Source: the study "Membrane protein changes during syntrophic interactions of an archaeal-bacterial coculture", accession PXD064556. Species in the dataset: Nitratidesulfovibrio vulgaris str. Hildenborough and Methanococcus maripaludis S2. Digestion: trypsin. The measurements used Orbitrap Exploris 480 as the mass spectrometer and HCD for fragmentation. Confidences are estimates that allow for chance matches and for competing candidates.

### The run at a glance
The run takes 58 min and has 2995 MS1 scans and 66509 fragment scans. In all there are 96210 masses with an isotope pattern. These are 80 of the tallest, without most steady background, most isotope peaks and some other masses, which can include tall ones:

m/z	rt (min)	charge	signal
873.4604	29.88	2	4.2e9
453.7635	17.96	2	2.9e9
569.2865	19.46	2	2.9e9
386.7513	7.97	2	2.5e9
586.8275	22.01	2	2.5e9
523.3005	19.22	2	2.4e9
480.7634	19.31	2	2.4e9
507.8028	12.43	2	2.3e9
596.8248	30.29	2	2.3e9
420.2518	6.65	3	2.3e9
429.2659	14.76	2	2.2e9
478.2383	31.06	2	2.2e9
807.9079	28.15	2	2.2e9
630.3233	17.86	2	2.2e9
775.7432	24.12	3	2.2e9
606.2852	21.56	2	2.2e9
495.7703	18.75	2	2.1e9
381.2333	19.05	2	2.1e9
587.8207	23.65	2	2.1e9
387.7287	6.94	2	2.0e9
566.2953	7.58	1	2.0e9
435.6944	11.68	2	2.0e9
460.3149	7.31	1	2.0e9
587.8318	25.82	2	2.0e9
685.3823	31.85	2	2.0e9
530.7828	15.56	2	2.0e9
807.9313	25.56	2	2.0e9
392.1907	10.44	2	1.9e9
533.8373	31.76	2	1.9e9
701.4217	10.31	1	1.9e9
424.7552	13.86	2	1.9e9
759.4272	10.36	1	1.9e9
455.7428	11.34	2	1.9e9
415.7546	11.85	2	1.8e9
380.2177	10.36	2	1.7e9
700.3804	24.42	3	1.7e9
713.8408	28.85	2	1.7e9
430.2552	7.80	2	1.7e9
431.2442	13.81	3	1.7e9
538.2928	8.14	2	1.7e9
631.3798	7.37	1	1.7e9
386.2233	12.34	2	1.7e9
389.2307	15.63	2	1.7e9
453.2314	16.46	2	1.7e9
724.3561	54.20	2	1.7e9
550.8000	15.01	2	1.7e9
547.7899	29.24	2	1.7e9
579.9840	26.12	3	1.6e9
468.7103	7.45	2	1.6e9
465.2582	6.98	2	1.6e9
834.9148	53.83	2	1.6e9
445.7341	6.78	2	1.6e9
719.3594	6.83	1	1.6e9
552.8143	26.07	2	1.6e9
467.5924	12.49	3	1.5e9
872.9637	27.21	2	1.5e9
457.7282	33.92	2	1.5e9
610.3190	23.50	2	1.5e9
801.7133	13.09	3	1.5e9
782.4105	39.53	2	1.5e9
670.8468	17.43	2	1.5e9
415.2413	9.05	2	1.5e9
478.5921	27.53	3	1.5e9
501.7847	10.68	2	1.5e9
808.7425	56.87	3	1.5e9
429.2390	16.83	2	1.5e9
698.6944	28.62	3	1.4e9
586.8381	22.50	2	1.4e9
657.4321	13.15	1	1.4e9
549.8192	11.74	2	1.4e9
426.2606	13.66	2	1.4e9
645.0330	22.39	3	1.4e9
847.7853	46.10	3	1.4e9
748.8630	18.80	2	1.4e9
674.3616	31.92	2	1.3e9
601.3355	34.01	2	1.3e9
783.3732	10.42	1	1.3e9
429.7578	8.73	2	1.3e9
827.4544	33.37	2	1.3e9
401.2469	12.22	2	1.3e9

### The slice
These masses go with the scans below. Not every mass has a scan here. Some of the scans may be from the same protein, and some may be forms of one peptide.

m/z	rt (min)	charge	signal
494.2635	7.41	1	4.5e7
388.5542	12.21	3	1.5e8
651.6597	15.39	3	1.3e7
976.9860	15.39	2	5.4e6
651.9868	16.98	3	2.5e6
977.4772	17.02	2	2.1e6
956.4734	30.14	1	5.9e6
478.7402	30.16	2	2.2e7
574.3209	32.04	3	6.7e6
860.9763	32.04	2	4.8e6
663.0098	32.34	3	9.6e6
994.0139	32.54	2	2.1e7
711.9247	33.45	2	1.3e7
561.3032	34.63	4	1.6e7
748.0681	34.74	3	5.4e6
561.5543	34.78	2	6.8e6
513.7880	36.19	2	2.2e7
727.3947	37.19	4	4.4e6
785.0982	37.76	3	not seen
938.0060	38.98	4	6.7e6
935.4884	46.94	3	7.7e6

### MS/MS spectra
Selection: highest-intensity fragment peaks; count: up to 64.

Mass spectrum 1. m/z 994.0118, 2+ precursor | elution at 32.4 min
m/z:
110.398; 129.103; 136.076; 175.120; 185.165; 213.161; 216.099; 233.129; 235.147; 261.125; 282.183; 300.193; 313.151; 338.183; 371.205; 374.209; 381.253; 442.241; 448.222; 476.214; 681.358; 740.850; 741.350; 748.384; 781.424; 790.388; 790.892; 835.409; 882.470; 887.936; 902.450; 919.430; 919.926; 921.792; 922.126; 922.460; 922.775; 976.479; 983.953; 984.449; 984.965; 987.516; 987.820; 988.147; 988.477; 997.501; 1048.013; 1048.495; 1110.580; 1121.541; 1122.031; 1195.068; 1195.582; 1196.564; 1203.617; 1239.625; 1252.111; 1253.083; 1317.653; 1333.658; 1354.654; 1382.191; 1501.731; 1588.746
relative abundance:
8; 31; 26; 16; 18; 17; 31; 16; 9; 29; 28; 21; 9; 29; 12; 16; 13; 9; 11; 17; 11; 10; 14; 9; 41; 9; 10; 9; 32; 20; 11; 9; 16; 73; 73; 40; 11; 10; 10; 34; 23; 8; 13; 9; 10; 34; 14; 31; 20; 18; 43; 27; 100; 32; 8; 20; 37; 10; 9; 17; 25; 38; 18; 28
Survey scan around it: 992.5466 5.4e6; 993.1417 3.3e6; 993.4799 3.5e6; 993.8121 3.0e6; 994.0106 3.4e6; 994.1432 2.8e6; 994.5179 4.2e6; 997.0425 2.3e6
Interpreted peaks: y(3) 371.205, y(4) 442.241, y(7) 781.424, y(8) 882.470, y(9) 997.501, y(10) 1110.580, y(11) 1239.625, y(12) 1354.654, y(13) 1501.731, y(14) 1588.746, y(16)²⁺ 887.936, b(2) 213.161, b(3) 300.193, b(7) 748.384, y(1)-H2O 129.103, y(15)-H2O²⁺ 835.409, b(3)-H2O 282.183, b(4)-H2O 381.253, a(2) 185.165
Peptide call: VLSVSFDELDTPELASHK - almost certain, 99%
From: SCO family protein (DVU_1816, Q72B22, Nitratidesulfovibrio vulgaris)

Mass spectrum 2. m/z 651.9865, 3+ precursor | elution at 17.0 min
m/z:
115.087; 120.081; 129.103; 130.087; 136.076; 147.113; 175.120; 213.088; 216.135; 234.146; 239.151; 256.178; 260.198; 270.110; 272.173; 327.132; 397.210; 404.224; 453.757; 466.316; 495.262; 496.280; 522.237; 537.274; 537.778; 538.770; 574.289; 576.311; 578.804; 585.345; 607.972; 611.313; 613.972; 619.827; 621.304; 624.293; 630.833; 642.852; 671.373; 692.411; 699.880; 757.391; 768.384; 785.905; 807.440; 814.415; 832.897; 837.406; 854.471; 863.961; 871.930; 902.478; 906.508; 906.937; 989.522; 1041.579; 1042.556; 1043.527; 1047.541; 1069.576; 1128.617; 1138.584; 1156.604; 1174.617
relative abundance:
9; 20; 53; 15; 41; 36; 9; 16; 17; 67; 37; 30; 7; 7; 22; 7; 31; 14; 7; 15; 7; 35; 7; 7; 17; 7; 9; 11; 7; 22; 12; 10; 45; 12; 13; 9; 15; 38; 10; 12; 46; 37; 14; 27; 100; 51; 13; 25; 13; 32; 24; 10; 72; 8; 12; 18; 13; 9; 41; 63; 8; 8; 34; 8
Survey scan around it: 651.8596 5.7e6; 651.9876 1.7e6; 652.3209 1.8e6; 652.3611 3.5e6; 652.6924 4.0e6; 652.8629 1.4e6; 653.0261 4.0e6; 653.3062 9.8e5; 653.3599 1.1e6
Interpreted peaks: y(1) 175.120, y(11)²⁺ 585.345, y(12)²⁺ 642.852, y(13)²⁺ 671.373, y(14)²⁺ 699.880, y(15)²⁺ 757.391, y(16)²⁺ 785.905, y(17)²⁺ 814.415, y(18)²⁺ 871.930, y(19)³⁺ 613.972, b(4) 327.132
Peptide call: GGPDGGN[Deamidated]GGDGGSVILRPTNR - highly likely, 90%
From: GTPase Obg (obg, Q72DK0, Nitratidesulfovibrio vulgaris)

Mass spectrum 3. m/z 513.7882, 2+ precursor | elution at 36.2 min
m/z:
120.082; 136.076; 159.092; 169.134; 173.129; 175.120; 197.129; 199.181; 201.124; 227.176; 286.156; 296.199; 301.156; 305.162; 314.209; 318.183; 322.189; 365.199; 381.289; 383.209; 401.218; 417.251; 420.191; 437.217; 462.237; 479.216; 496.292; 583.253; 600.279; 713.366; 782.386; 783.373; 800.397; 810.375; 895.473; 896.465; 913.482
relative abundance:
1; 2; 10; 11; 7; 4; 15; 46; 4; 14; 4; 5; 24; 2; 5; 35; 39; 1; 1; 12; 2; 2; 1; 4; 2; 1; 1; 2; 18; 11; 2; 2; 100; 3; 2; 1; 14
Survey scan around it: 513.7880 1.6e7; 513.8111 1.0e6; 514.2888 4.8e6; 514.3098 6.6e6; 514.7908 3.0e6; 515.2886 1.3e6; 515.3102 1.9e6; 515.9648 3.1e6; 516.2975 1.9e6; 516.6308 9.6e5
Interpreted peaks: y(1) 175.120, y(2) 322.189, y(3) 437.217, y(4) 600.279, y(5) 713.366, y(6) 800.397, y(7) 913.482, b(2) 227.176, b(3) 314.209, y(2)-NH3 305.162, y(3)-NH3 420.191, y(4)-NH3 583.253, y(6)-H2O 782.386, y(6)-NH3 783.373, y(7)-H2O 895.473, b(3)-H2O 296.199, a(2) 199.181, int LS-CO 173.129, int LS 201.124, int SLYD 479.216, imm F 120.082, imm Y 136.076
Peptide call: LLSLYDFR - almost certain, 99%
From: GTPase Obg (obg, Q72DK0, Nitratidesulfovibrio vulgaris)

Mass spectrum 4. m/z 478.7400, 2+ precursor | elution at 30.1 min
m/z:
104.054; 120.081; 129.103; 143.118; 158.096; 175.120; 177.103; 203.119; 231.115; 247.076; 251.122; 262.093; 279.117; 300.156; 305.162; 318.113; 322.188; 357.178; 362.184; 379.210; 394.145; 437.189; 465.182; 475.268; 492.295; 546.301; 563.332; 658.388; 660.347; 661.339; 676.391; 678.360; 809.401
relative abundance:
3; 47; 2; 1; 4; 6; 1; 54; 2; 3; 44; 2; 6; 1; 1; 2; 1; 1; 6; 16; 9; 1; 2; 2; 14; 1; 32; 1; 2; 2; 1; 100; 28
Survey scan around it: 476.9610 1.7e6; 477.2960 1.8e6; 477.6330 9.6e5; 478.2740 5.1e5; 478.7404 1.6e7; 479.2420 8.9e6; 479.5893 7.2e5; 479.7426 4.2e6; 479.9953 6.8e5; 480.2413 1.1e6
Interpreted peaks: y(1) 175.120, y(2) 322.188, y(3) 379.210, y(4) 492.295, y(5) 563.332, y(6) 678.360, y(7) 809.401, b(2) 279.117, b(3) 394.145, b(4) 465.182, y(2)-NH3 305.162, y(3)-NH3 362.184, y(4)-NH3 475.268, y(5)-NH3 546.301, y(6)-H2O 660.347, y(6)-NH3 661.339, a(2) 251.122, a(4) 437.189, int MD 247.076, int DAI 300.156, int MDA 318.113, int DAIG 357.178, imm M 104.054, imm F 120.081
Peptide call: FMDAIGFR - almost certain, 99%
From: SCO family protein (DVU_1816, Q72B22, Nitratidesulfovibrio vulgaris)

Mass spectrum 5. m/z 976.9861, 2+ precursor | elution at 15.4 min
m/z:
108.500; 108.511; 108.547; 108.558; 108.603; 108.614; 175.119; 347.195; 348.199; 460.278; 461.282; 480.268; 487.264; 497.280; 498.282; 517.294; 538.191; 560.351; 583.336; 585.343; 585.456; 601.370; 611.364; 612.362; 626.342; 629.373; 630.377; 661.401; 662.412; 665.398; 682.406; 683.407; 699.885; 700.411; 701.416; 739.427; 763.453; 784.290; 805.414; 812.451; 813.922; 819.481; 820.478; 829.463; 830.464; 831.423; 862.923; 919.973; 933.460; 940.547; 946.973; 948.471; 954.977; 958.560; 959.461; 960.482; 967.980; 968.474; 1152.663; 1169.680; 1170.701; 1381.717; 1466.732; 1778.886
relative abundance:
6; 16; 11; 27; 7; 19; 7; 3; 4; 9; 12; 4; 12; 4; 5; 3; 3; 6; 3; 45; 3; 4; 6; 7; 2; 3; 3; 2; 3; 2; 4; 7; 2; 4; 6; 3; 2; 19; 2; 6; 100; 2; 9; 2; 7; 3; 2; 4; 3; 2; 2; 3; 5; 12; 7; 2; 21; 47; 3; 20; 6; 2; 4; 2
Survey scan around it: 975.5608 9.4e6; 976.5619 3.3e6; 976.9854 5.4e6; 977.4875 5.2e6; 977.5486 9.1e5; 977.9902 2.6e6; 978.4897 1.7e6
Against scan 2, this peptide measures about 0.98 Da lighter. The peaks in common include scan 2's y(1), y(11)²⁺ and y(14)²⁺. Moved by the same mass, divided by the ion's charge: that scan's y(17)²⁺ to 813.922.
Interpreted peaks: y(1) 175.119, y(4) 487.264, y(11) 1169.680, y(11)²⁺ 585.343, y(14)²⁺ 699.885, y(17)²⁺ 813.922, y(20)²⁺ 948.471, b(10) 784.290, y(5)-NH3 626.342, y(6)-NH3 739.427, y(11)-NH3 1152.663, y(14)-NH3 1381.717, y(17)-NH3²⁺ 805.414, y(18)-NH3²⁺ 862.923, b(7)-NH3 538.191, precursor-H2O²⁺ 967.980, precursor-NH3²⁺ 968.474
Peptide call: GGPDGGNGGDGGSVILRPTNR - highly likely, 90%
From: GTPase Obg (obg, Q72DK0, Nitratidesulfovibrio vulgaris)

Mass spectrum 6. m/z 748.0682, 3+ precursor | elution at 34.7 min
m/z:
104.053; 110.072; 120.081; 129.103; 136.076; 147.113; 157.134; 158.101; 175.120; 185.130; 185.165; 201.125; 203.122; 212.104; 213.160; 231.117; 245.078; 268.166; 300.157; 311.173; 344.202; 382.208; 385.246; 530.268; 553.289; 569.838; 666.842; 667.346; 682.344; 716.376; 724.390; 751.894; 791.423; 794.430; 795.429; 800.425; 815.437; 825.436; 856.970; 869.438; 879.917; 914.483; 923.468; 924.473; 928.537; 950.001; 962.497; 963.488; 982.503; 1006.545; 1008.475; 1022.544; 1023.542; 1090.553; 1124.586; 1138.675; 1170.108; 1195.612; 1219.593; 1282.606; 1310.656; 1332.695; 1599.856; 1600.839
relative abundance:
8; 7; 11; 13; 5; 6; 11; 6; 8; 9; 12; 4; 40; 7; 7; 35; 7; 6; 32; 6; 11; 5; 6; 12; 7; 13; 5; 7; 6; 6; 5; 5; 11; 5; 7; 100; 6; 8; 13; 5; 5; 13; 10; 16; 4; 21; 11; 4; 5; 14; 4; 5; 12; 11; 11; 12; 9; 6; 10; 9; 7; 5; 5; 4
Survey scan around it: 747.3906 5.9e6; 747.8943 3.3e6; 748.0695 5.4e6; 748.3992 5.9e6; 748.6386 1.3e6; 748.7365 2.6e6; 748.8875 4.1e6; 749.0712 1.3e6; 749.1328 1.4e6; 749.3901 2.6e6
Interpreted peaks: y(1) 175.120, y(7) 724.390, y(8) 825.436, y(9) 962.497, y(11) 1090.553, y(12) 1219.593, y(13) 1332.695, y(13)²⁺ 666.842, y(15)²⁺ 751.894, y(16) 1599.856, y(16)²⁺ 800.425, y(17)²⁺ 856.970, y(18)²⁺ 914.483, y(19)²⁺ 950.001, y(20)²⁺ 1006.545, b(2) 231.117, b(3) 344.202, b(5) 530.268, y(16)-H2O²⁺ 791.423, a(2) 203.122, int VI-CO 185.165, int VI 213.160, int IPG 268.166, imm M 104.053, imm H 110.072, y(13)²⁺ isotope 667.346
Peptide call: MVIADIPGLIEGAHTGQGLGHR - almost certain, 99%
From: GTPase Obg (obg, Q72DK0, Nitratidesulfovibrio vulgaris)
Probably mixed in: LADATVELQGMFAK (2+, m/z 747.39): y(1) 147.113, b(2) 185.130, b(3) 300.157, y(7) 794.430, y(8) 923.468, y(9) 1022.544

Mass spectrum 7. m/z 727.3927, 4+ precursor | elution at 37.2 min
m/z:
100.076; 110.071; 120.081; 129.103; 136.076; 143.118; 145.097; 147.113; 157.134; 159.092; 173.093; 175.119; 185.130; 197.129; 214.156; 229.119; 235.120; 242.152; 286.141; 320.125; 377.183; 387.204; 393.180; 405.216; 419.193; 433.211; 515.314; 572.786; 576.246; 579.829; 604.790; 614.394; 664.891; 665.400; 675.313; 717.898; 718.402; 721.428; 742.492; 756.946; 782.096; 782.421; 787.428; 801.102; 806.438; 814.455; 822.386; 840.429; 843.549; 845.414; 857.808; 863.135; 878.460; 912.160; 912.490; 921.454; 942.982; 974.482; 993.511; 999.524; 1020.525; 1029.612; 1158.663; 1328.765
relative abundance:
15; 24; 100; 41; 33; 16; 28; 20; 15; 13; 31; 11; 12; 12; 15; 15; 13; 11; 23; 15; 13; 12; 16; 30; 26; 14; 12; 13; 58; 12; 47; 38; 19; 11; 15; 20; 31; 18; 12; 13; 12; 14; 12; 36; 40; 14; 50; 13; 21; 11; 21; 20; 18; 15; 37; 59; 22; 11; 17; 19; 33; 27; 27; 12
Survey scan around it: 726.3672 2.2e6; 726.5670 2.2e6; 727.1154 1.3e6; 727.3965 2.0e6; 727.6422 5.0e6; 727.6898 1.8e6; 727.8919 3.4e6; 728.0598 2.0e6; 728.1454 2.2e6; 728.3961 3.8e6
Interpreted peaks: no assignments
Peptide call: unknown

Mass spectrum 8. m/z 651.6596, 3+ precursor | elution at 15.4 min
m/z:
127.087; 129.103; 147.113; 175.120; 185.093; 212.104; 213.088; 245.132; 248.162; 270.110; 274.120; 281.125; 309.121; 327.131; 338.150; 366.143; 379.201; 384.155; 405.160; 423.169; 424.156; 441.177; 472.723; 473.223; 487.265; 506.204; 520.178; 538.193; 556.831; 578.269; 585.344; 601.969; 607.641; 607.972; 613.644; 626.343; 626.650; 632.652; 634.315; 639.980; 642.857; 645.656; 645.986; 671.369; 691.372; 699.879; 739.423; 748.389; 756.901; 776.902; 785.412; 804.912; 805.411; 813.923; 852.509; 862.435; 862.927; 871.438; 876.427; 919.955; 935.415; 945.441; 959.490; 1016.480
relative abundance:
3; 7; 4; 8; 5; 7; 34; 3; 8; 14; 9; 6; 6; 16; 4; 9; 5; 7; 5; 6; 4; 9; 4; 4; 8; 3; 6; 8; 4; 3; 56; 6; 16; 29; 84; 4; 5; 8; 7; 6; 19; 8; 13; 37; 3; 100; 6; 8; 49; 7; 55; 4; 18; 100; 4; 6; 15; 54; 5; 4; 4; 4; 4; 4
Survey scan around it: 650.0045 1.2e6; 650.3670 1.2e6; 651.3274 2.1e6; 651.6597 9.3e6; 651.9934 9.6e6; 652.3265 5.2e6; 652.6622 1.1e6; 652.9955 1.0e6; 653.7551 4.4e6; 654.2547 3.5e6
Same neutral mass as scan 5, in a different charge state and at about the same time. Recurring here: scan 5's y(1), y(4), y(11)²⁺, y(14)²⁺ and y(17)²⁺.
Interpreted peaks: y(1) 175.120, y(4) 487.265, y(10)²⁺ 556.831, y(11)²⁺ 585.344, y(12)²⁺ 642.857, y(13)²⁺ 671.369, y(14)²⁺ 699.879, y(15)²⁺ 756.901, y(16)²⁺ 785.412, y(17)²⁺ 813.923, y(18)²⁺ 871.438, y(19)²⁺ 919.955, y(19)³⁺ 613.644, y(20)³⁺ 632.652, b(3) 212.104, b(4) 327.131, b(5) 384.155, b(6) 441.177, y(5)-NH3 626.343, y(6)-NH3 739.423, y(7)-NH3 852.509, y(14)-NH3²⁺ 691.372, y(15)-NH3²⁺ 748.389, y(16)-NH3²⁺ 776.902, y(17)-H2O²⁺ 804.912, y(17)-NH3²⁺ 805.411, y(18)-H2O²⁺ 862.435, y(18)-NH3²⁺ 862.927, b(4)-H2O 309.121, b(5)-H2O 366.143, b(7)-NH3 538.193, precursor-H2O³⁺ 645.656, precursor-NH3³⁺ 645.986, int PD-CO 185.093, int PD 213.088, int GPD 270.110
Peptide call: GGPDGGNGGDGGSVILRPTNR - almost certain, 99%
From: GTPase Obg (obg, Q72DK0, Nitratidesulfovibrio vulgaris)

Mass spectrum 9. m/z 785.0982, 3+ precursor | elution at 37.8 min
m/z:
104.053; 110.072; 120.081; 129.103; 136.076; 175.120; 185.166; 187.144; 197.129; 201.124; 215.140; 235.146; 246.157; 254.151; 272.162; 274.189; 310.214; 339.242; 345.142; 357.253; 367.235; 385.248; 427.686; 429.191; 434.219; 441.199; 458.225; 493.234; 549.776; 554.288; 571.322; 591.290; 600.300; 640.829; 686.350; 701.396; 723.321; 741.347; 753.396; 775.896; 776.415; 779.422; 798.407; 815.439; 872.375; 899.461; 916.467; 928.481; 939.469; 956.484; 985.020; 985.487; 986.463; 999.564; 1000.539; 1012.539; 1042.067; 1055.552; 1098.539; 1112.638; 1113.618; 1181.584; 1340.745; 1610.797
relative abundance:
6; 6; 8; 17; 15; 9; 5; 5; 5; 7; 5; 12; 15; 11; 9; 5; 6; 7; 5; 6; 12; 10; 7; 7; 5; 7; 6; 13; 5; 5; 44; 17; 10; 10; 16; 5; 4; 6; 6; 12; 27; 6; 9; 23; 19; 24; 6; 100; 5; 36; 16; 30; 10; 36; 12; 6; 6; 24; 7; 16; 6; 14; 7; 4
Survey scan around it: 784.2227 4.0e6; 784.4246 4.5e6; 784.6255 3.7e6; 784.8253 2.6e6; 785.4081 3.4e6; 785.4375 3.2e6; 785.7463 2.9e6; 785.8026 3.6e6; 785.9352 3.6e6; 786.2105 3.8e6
Interpreted peaks: y(1) 175.120, y(2) 246.157, y(8) 815.439, y(17)²⁺ 928.481, y(18)²⁺ 985.020, b(3) 272.162, b(4) 385.248, y(8)-NH3 798.407, b(3)-H2O 254.151, b(4)-H2O 367.235, a(4) 357.253, precursor-NH3³⁺ 779.422, imm M 104.053
Peptide call: LGTIIPEGIMLRDEAGNLVDAR - highly likely, 90%
From: SCO family protein (DVU_1816, Q72B22, Nitratidesulfovibrio vulgaris)
Probably mixed in: HYQPQSMLLTVVGNVDPAEVR (3+, m/z 785.07): y(2) 274.189, b(3) 429.191, y(5) 571.322, y(6) 686.350, b(7) 872.375, y(8) 899.461, y(9) 956.484, y(10) 1055.552

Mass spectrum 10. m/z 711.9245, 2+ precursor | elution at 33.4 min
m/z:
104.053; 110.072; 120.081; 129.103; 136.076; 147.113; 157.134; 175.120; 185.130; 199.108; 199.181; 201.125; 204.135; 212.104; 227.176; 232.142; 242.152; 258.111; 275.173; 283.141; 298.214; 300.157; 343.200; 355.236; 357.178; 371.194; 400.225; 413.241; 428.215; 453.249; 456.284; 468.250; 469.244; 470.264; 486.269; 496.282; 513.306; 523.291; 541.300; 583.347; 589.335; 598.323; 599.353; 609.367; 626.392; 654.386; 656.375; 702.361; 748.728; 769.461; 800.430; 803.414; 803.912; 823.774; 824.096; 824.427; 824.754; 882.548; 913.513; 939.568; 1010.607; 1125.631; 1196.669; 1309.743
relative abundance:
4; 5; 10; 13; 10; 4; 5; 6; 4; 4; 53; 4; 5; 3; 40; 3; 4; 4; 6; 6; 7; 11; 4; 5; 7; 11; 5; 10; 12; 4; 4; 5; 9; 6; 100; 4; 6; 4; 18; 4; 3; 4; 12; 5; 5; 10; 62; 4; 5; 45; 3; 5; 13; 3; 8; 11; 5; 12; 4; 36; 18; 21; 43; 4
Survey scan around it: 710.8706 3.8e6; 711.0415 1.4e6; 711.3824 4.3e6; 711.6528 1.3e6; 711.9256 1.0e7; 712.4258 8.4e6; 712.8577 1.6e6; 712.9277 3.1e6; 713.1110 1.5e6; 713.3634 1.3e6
Interpreted peaks: y(1) 147.113, y(2) 204.135, y(3) 275.173, y(5) 486.269, y(6) 599.353, y(7) 656.375, y(8) 769.461, y(9) 882.548, y(10) 939.568, y(11) 1010.607, y(12) 1125.631, y(13) 1196.669, y(14) 1309.743, b(2) 227.176, b(3) 298.214, b(4) 413.241, b(6) 541.300, b(7) 654.386, y(1)-H2O 129.103, y(5)-NH3 469.244, b(6)-H2O 523.291, a(2) 199.181, a(6) 513.306, a(7) 626.392, int LA-CO 157.134, int LA 185.130, int PN 212.104, int AGL 242.152, int ADA 258.111, int PNA 283.141, int LAD 300.157, int AGLL 355.236, int DAGL 357.178, int LADA 371.194
Peptide call: ILADAGLLGLPNAGK - almost certain, 99%
From: GTPase Obg (obg, Q72DK0, Nitratidesulfovibrio vulgaris)

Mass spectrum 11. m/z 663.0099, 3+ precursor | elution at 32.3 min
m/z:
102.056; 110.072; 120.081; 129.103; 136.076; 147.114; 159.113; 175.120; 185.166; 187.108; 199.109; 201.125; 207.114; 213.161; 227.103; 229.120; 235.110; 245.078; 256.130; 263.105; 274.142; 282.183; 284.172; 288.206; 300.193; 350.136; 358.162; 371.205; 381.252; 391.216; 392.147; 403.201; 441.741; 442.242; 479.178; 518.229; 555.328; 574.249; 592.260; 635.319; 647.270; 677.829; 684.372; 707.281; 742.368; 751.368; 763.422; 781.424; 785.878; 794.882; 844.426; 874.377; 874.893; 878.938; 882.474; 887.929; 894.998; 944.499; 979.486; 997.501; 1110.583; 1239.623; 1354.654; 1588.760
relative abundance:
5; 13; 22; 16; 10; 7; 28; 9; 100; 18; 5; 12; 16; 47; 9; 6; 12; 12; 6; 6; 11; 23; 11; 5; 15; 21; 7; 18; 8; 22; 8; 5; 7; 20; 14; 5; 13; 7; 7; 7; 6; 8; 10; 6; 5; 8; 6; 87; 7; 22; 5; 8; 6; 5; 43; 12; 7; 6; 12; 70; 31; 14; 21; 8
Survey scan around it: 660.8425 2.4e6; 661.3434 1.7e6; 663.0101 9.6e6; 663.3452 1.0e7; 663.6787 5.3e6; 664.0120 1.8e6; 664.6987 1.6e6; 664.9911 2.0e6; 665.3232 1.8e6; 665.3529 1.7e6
Same neutral mass as scan 1, at another charge and at about the same time. The peaks in common include that scan's y(7), y(8), y(9), y(10), y(11), y(12), y(14) and y(16)²⁺.
Interpreted peaks: y(1) 147.114, y(2) 284.172, y(3) 371.205, y(4) 442.242, y(5) 555.328, y(6) 684.372, y(7) 781.424, y(7)²⁺ 391.216, y(8) 882.474, y(8)²⁺ 441.741, y(9) 997.501, y(10) 1110.583, y(11) 1239.623, y(12) 1354.654, y(12)²⁺ 677.829, y(13)²⁺ 751.368, y(14) 1588.760, y(14)²⁺ 794.882, y(15)²⁺ 844.426, y(16)²⁺ 887.929, b(2) 213.161, b(3) 300.193, y(1)-H2O 129.103, y(7)-H2O 763.422, y(9)-H2O 979.486, y(13)-H2O²⁺ 742.368, y(14)-H2O²⁺ 785.878, y(16)-H2O²⁺ 878.938, b(3)-H2O 282.183, b(4)-H2O 381.252, a(2) 185.166, int SV-CO 159.113, int SV 187.108, int TP 199.109, int LS 201.125, int SF-CO 207.114, int PE 227.103, int LD 229.120, int SF 235.110, int DE 245.078, int SVS-H2O 256.130, int FD 263.105, int SVS 274.142, int SFD 350.136, int DEL 358.162, int FDE 392.147, int SFDE 479.178, int PELASH 635.319, imm E 102.056, imm H 110.072, imm F 120.081
Peptide call: VLSVSFDELDTPELASHK - almost certain, 99%
From: SCO family protein (DVU_1816, Q72B22, Nitratidesulfovibrio vulgaris)

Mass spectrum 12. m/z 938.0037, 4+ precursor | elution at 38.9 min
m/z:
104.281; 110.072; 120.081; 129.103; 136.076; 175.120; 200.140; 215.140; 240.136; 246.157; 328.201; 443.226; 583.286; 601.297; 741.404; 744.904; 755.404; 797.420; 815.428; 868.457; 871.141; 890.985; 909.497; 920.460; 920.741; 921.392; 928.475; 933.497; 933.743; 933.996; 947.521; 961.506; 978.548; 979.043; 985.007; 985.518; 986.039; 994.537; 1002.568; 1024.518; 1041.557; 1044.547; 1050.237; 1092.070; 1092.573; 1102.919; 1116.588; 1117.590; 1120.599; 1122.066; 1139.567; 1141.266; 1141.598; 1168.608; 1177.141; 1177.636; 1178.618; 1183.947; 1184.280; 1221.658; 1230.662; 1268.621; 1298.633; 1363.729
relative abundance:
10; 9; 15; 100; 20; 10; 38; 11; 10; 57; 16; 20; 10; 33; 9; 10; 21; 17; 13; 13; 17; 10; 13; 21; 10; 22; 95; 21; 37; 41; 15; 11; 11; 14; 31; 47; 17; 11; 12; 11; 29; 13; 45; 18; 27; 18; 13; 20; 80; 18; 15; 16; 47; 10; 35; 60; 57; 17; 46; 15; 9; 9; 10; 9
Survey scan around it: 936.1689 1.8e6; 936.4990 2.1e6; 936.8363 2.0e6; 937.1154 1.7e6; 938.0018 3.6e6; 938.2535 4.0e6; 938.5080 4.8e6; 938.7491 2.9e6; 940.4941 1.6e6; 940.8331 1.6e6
Compared with scan 9, this peptide measures about 1395.71 Da heavier. The peaks in common include that scan's y(1), y(2), y(8), y(17)²⁺ and y(18)²⁺.
Interpreted peaks: y(1) 175.120, y(2) 246.157, y(8) 815.428, y(17)²⁺ 928.475, y(18)²⁺ 985.007, y(19)²⁺ 1041.557, y(20)²⁺ 1092.070, y(21)²⁺ 1120.599, y(22)²⁺ 1177.141, y(30)³⁺ 1050.237, y(32)³⁺ 1102.919, y(33)³⁺ 1141.266, y(34)³⁺ 1183.947, b(2) 200.140, b(3) 328.201, b(4) 443.226, b(6) 601.297, b(8) 797.420, b(9) 868.457, b(12) 1139.567, b(13) 1268.621, b(15)²⁺ 755.404, b(18)²⁺ 890.985, b(19)²⁺ 947.521, b(34)³⁺ 1168.608, b(6)-H2O 583.286, precursor-H2O⁴⁺ 933.497, precursor-NH3⁴⁺ 933.743, int TI 215.140, precursor-NH3⁴⁺ isotope 933.996, y(20)²⁺ isotope 1092.573, y(33)³⁺ isotope 1141.598, y(22)²⁺ isotope 1177.636, y(34)³⁺ isotope 1184.280
Peptide call: AKQDGTPVAGVDEKLGTIIPEGIMLRDEAGNLVDAR - highly likely, 90%
From: SCO family protein (DVU_1816, Q72B22, Nitratidesulfovibrio vulgaris)

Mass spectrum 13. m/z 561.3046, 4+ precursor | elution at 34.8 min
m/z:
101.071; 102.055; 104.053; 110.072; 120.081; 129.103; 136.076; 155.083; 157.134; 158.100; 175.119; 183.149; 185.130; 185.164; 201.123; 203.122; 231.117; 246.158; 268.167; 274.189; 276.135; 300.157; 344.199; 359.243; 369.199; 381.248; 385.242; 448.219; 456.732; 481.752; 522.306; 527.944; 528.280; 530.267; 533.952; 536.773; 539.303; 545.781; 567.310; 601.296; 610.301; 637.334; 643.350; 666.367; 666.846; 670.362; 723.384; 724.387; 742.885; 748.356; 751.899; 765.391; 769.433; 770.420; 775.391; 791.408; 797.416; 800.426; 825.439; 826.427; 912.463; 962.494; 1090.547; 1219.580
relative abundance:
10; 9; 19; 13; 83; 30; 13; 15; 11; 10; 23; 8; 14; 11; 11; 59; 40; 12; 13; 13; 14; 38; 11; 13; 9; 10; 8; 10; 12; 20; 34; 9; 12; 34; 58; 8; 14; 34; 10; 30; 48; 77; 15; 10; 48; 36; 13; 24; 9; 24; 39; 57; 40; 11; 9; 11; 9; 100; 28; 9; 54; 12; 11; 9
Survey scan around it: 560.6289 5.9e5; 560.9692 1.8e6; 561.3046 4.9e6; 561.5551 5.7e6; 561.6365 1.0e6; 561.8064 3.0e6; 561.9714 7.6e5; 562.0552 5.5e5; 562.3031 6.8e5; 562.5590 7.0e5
Same neutral mass as scan 6, at another charge and at about the same time. Recurring here: scan 6's y(7), y(8), y(9), y(11), y(12), y(13)²⁺, y(15)²⁺ and y(16)²⁺.
Interpreted peaks: y(1) 175.119, y(3) 369.199, y(5) 539.303, y(7) 724.387, y(8) 825.439, y(9) 962.494, y(9)²⁺ 481.752, y(11) 1090.547, y(11)²⁺ 545.781, y(12) 1219.580, y(12)²⁺ 610.301, y(13)²⁺ 666.846, y(14)²⁺ 723.384, y(15)²⁺ 751.899, y(16)²⁺ 800.426, y(16)³⁺ 533.952, b(2) 231.117, b(3) 344.199, b(5) 530.267, b(6) 643.350, b(8) 797.416, y(11)-H2O²⁺ 536.773, y(12)-H2O²⁺ 601.296, y(15)-H2O²⁺ 742.885, y(16)-H2O²⁺ 791.408, a(2) 203.122, int PG 155.083, int IA-CO 157.134, int IA 185.130, int IPG 268.167, int IAD 300.157, int IPGL 381.248, imm Q 101.071, imm E 102.055, imm M 104.053, imm H 110.072
Peptide call: MVIADIPGLIEGAHTGQGLGHR - almost certain, 99%
From: GTPase Obg (obg, Q72DK0, Nitratidesulfovibrio vulgaris)
Probably mixed in: MKEPIAVFQDYIAR (3+, m/z 560.97): y(2) 246.158, y(3) 359.243, y(4) 522.306, y(5) 637.334, b(6) 670.362, y(6) 765.391, b(7) 769.433, y(7) 912.463

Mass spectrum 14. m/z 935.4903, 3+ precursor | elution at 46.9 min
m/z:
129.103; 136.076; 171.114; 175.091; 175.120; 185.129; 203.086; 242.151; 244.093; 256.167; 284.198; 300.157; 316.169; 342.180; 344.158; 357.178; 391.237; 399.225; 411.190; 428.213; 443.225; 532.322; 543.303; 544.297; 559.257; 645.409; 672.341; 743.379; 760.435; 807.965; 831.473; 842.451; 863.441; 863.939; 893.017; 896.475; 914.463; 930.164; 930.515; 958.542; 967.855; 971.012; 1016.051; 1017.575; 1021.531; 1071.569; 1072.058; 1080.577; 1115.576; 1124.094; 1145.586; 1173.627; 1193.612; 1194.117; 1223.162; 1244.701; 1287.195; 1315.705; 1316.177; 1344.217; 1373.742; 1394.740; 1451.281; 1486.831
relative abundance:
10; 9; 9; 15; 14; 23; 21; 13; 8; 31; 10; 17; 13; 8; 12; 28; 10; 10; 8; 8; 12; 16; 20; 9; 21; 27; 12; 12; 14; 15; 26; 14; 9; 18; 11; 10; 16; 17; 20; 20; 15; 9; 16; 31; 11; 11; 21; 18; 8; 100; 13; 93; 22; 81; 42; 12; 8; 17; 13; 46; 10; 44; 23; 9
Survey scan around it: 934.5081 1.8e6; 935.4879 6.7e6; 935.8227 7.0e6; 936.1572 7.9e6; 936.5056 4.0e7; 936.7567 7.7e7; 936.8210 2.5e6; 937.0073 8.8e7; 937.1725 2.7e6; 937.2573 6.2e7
Interpreted peaks: y(1) 175.120, y(4) 543.303, y(15)²⁺ 863.441, y(21)²⁺ 1193.612, b(2) 185.129, b(3) 256.167, imm Y 136.076, y(15)²⁺ isotope 863.939
Peptide call: IAAYPFTTLTPNLGVMIDEVDPDRR - highly likely, 90%
From: GTPase Obg (obg, Q72DK0, Nitratidesulfovibrio vulgaris)

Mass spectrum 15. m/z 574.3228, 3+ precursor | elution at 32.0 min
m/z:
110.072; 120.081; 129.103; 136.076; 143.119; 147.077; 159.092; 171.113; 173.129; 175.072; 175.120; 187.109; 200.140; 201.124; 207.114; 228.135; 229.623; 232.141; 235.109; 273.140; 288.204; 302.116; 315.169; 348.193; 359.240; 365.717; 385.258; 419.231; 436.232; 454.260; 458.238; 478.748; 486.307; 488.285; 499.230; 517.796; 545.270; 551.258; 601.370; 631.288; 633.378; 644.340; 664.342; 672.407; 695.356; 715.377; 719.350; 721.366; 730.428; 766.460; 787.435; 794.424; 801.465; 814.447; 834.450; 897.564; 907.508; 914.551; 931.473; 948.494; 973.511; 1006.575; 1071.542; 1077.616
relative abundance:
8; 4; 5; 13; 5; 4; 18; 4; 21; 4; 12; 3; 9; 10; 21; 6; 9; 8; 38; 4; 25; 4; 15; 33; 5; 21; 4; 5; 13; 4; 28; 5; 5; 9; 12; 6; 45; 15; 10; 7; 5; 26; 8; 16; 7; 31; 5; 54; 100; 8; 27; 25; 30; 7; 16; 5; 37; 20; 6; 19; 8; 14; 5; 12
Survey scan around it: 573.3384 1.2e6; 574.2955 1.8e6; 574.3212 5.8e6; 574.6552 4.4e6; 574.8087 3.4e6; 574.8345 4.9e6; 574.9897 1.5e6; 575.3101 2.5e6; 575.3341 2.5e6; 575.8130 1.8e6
Interpreted peaks: y(1) 175.120, y(2) 232.141, y(4) 458.238, y(4)²⁺ 229.623, y(5) 545.270, y(5)²⁺ 273.140, y(6) 644.340, y(7) 715.377, y(8) 814.447, b(4) 499.230, b(6) 695.356, b(7) 794.424, b(8) 907.508, b(8)²⁺ 454.260, b(9) 1006.575, b(10) 1077.616, a(2) 235.109, imm H 110.072, imm F 120.081
Peptide call: DFVHPVVLVAVSPEGR - almost certain, 99%
From: SCO family protein (DVU_1816, Q72B22, Nitratidesulfovibrio vulgaris)

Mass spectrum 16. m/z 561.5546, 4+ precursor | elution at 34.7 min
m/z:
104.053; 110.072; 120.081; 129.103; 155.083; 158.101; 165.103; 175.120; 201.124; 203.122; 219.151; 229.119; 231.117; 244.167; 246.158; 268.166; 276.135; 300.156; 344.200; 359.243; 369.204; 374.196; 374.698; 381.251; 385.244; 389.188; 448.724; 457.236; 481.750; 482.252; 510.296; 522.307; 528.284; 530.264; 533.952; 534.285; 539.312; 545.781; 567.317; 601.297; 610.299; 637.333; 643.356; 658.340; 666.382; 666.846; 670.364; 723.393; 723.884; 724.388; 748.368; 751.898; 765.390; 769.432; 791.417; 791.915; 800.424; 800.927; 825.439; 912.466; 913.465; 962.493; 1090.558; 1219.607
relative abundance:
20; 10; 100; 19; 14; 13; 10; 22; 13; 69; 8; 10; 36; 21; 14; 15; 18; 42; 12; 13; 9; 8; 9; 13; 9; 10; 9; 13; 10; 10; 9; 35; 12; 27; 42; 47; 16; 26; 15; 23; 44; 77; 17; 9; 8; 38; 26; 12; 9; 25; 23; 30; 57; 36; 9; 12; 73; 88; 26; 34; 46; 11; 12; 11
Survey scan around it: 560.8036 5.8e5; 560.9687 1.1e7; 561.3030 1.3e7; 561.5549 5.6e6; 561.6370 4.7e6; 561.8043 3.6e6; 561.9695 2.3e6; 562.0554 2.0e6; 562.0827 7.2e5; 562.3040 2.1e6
Interpreted peaks: y(1) 175.120, y(3) 369.204, y(5) 539.312, y(7) 724.388, y(8) 825.439, y(9) 962.493, y(9)²⁺ 481.750, y(11) 1090.558, y(11)²⁺ 545.781, y(12) 1219.607, y(12)²⁺ 610.299, y(13)²⁺ 666.846, y(14)²⁺ 723.393, y(15)²⁺ 751.898, y(16)²⁺ 800.424, y(16)³⁺ 533.952, b(2) 231.117, b(3) 344.200, b(5) 530.264, b(6) 643.356, y(12)-H2O²⁺ 601.297, y(13)-NH3²⁺ 658.340, y(16)-H2O²⁺ 791.417, y(16)-NH3²⁺ 791.915, a(2) 203.122, int PG 155.083, int DI-CO 201.124, int DI 229.119, int IPG 268.166, int IAD 300.156, int IPGL 381.251, int PGLIE 510.296, int PGLIEG 567.317, imm M 104.053, imm H 110.072, y(9)²⁺ isotope 482.252, y(16)³⁺ isotope 534.285, y(16)²⁺ isotope 800.927
Peptide call: MVIADIPGLIEGAHTGQGLGHR as its M+1 isotope - almost certain, 99%
From: GTPase Obg (obg, Q72DK0, Nitratidesulfovibrio vulgaris)

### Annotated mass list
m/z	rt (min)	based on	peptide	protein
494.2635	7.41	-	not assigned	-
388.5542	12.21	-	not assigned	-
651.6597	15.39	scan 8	GGPDGGNGGDGGSVILRPTNR	obg
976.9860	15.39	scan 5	GGPDGGNGGDGGSVILRPTNR	obg
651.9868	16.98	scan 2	GGPDGGN[Deamidated]GGDGGSVILRPTNR	obg
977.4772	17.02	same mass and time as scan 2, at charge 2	GGPDGGN[Deamidated]GGDGGSVILRPTNR	obg
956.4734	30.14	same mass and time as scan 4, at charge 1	FMDAIGFR	SCO family protein (Q72B22)
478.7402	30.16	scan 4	FMDAIGFR	SCO family protein (Q72B22)
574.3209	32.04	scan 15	DFVHPVVLVAVSPEGR	SCO family protein (Q72B22)
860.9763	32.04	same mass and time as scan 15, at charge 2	DFVHPVVLVAVSPEGR	SCO family protein (Q72B22)
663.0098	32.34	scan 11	VLSVSFDELDTPELASHK	SCO family protein (Q72B22)
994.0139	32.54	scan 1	VLSVSFDELDTPELASHK	SCO family protein (Q72B22)
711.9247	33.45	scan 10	ILADAGLLGLPNAGK	obg
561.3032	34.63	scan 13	MVIADIPGLIEGAHTGQGLGHR	obg
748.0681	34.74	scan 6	MVIADIPGLIEGAHTGQGLGHR	obg
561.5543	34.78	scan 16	MVIADIPGLIEGAHTGQGLGHR as its M+1 isotope	obg
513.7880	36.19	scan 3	LLSLYDFR	obg
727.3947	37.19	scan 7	not assigned	-
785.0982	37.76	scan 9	LGTIIPEGIMLRDEAGNLVDAR	SCO family protein (Q72B22)
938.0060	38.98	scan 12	AKQDGTPVAGVDEKLGTIIPEGIMLRDEAGNLVDAR	SCO family protein (Q72B22)
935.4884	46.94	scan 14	IAAYPFTTLTPNLGVMIDEVDPDRR	obg

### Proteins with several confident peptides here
- Scans 1, 4, 9, 11, 12 and 15: 5 peptides of SCO family protein (DVU_1816, Q72B22, Nitratidesulfovibrio vulgaris). These scans cover residues 17-52, 96-113, 143-150 and 157-172 of its 251 residues.
- Scans 2, 3, 5, 6, 8, 10, 13, 14 and 16: 5 peptides of GTPase Obg (obg, Q72DK0, Nitratidesulfovibrio vulgaris). These scans cover residues 32-60, 161-175 and 189-235 of its 366 residues.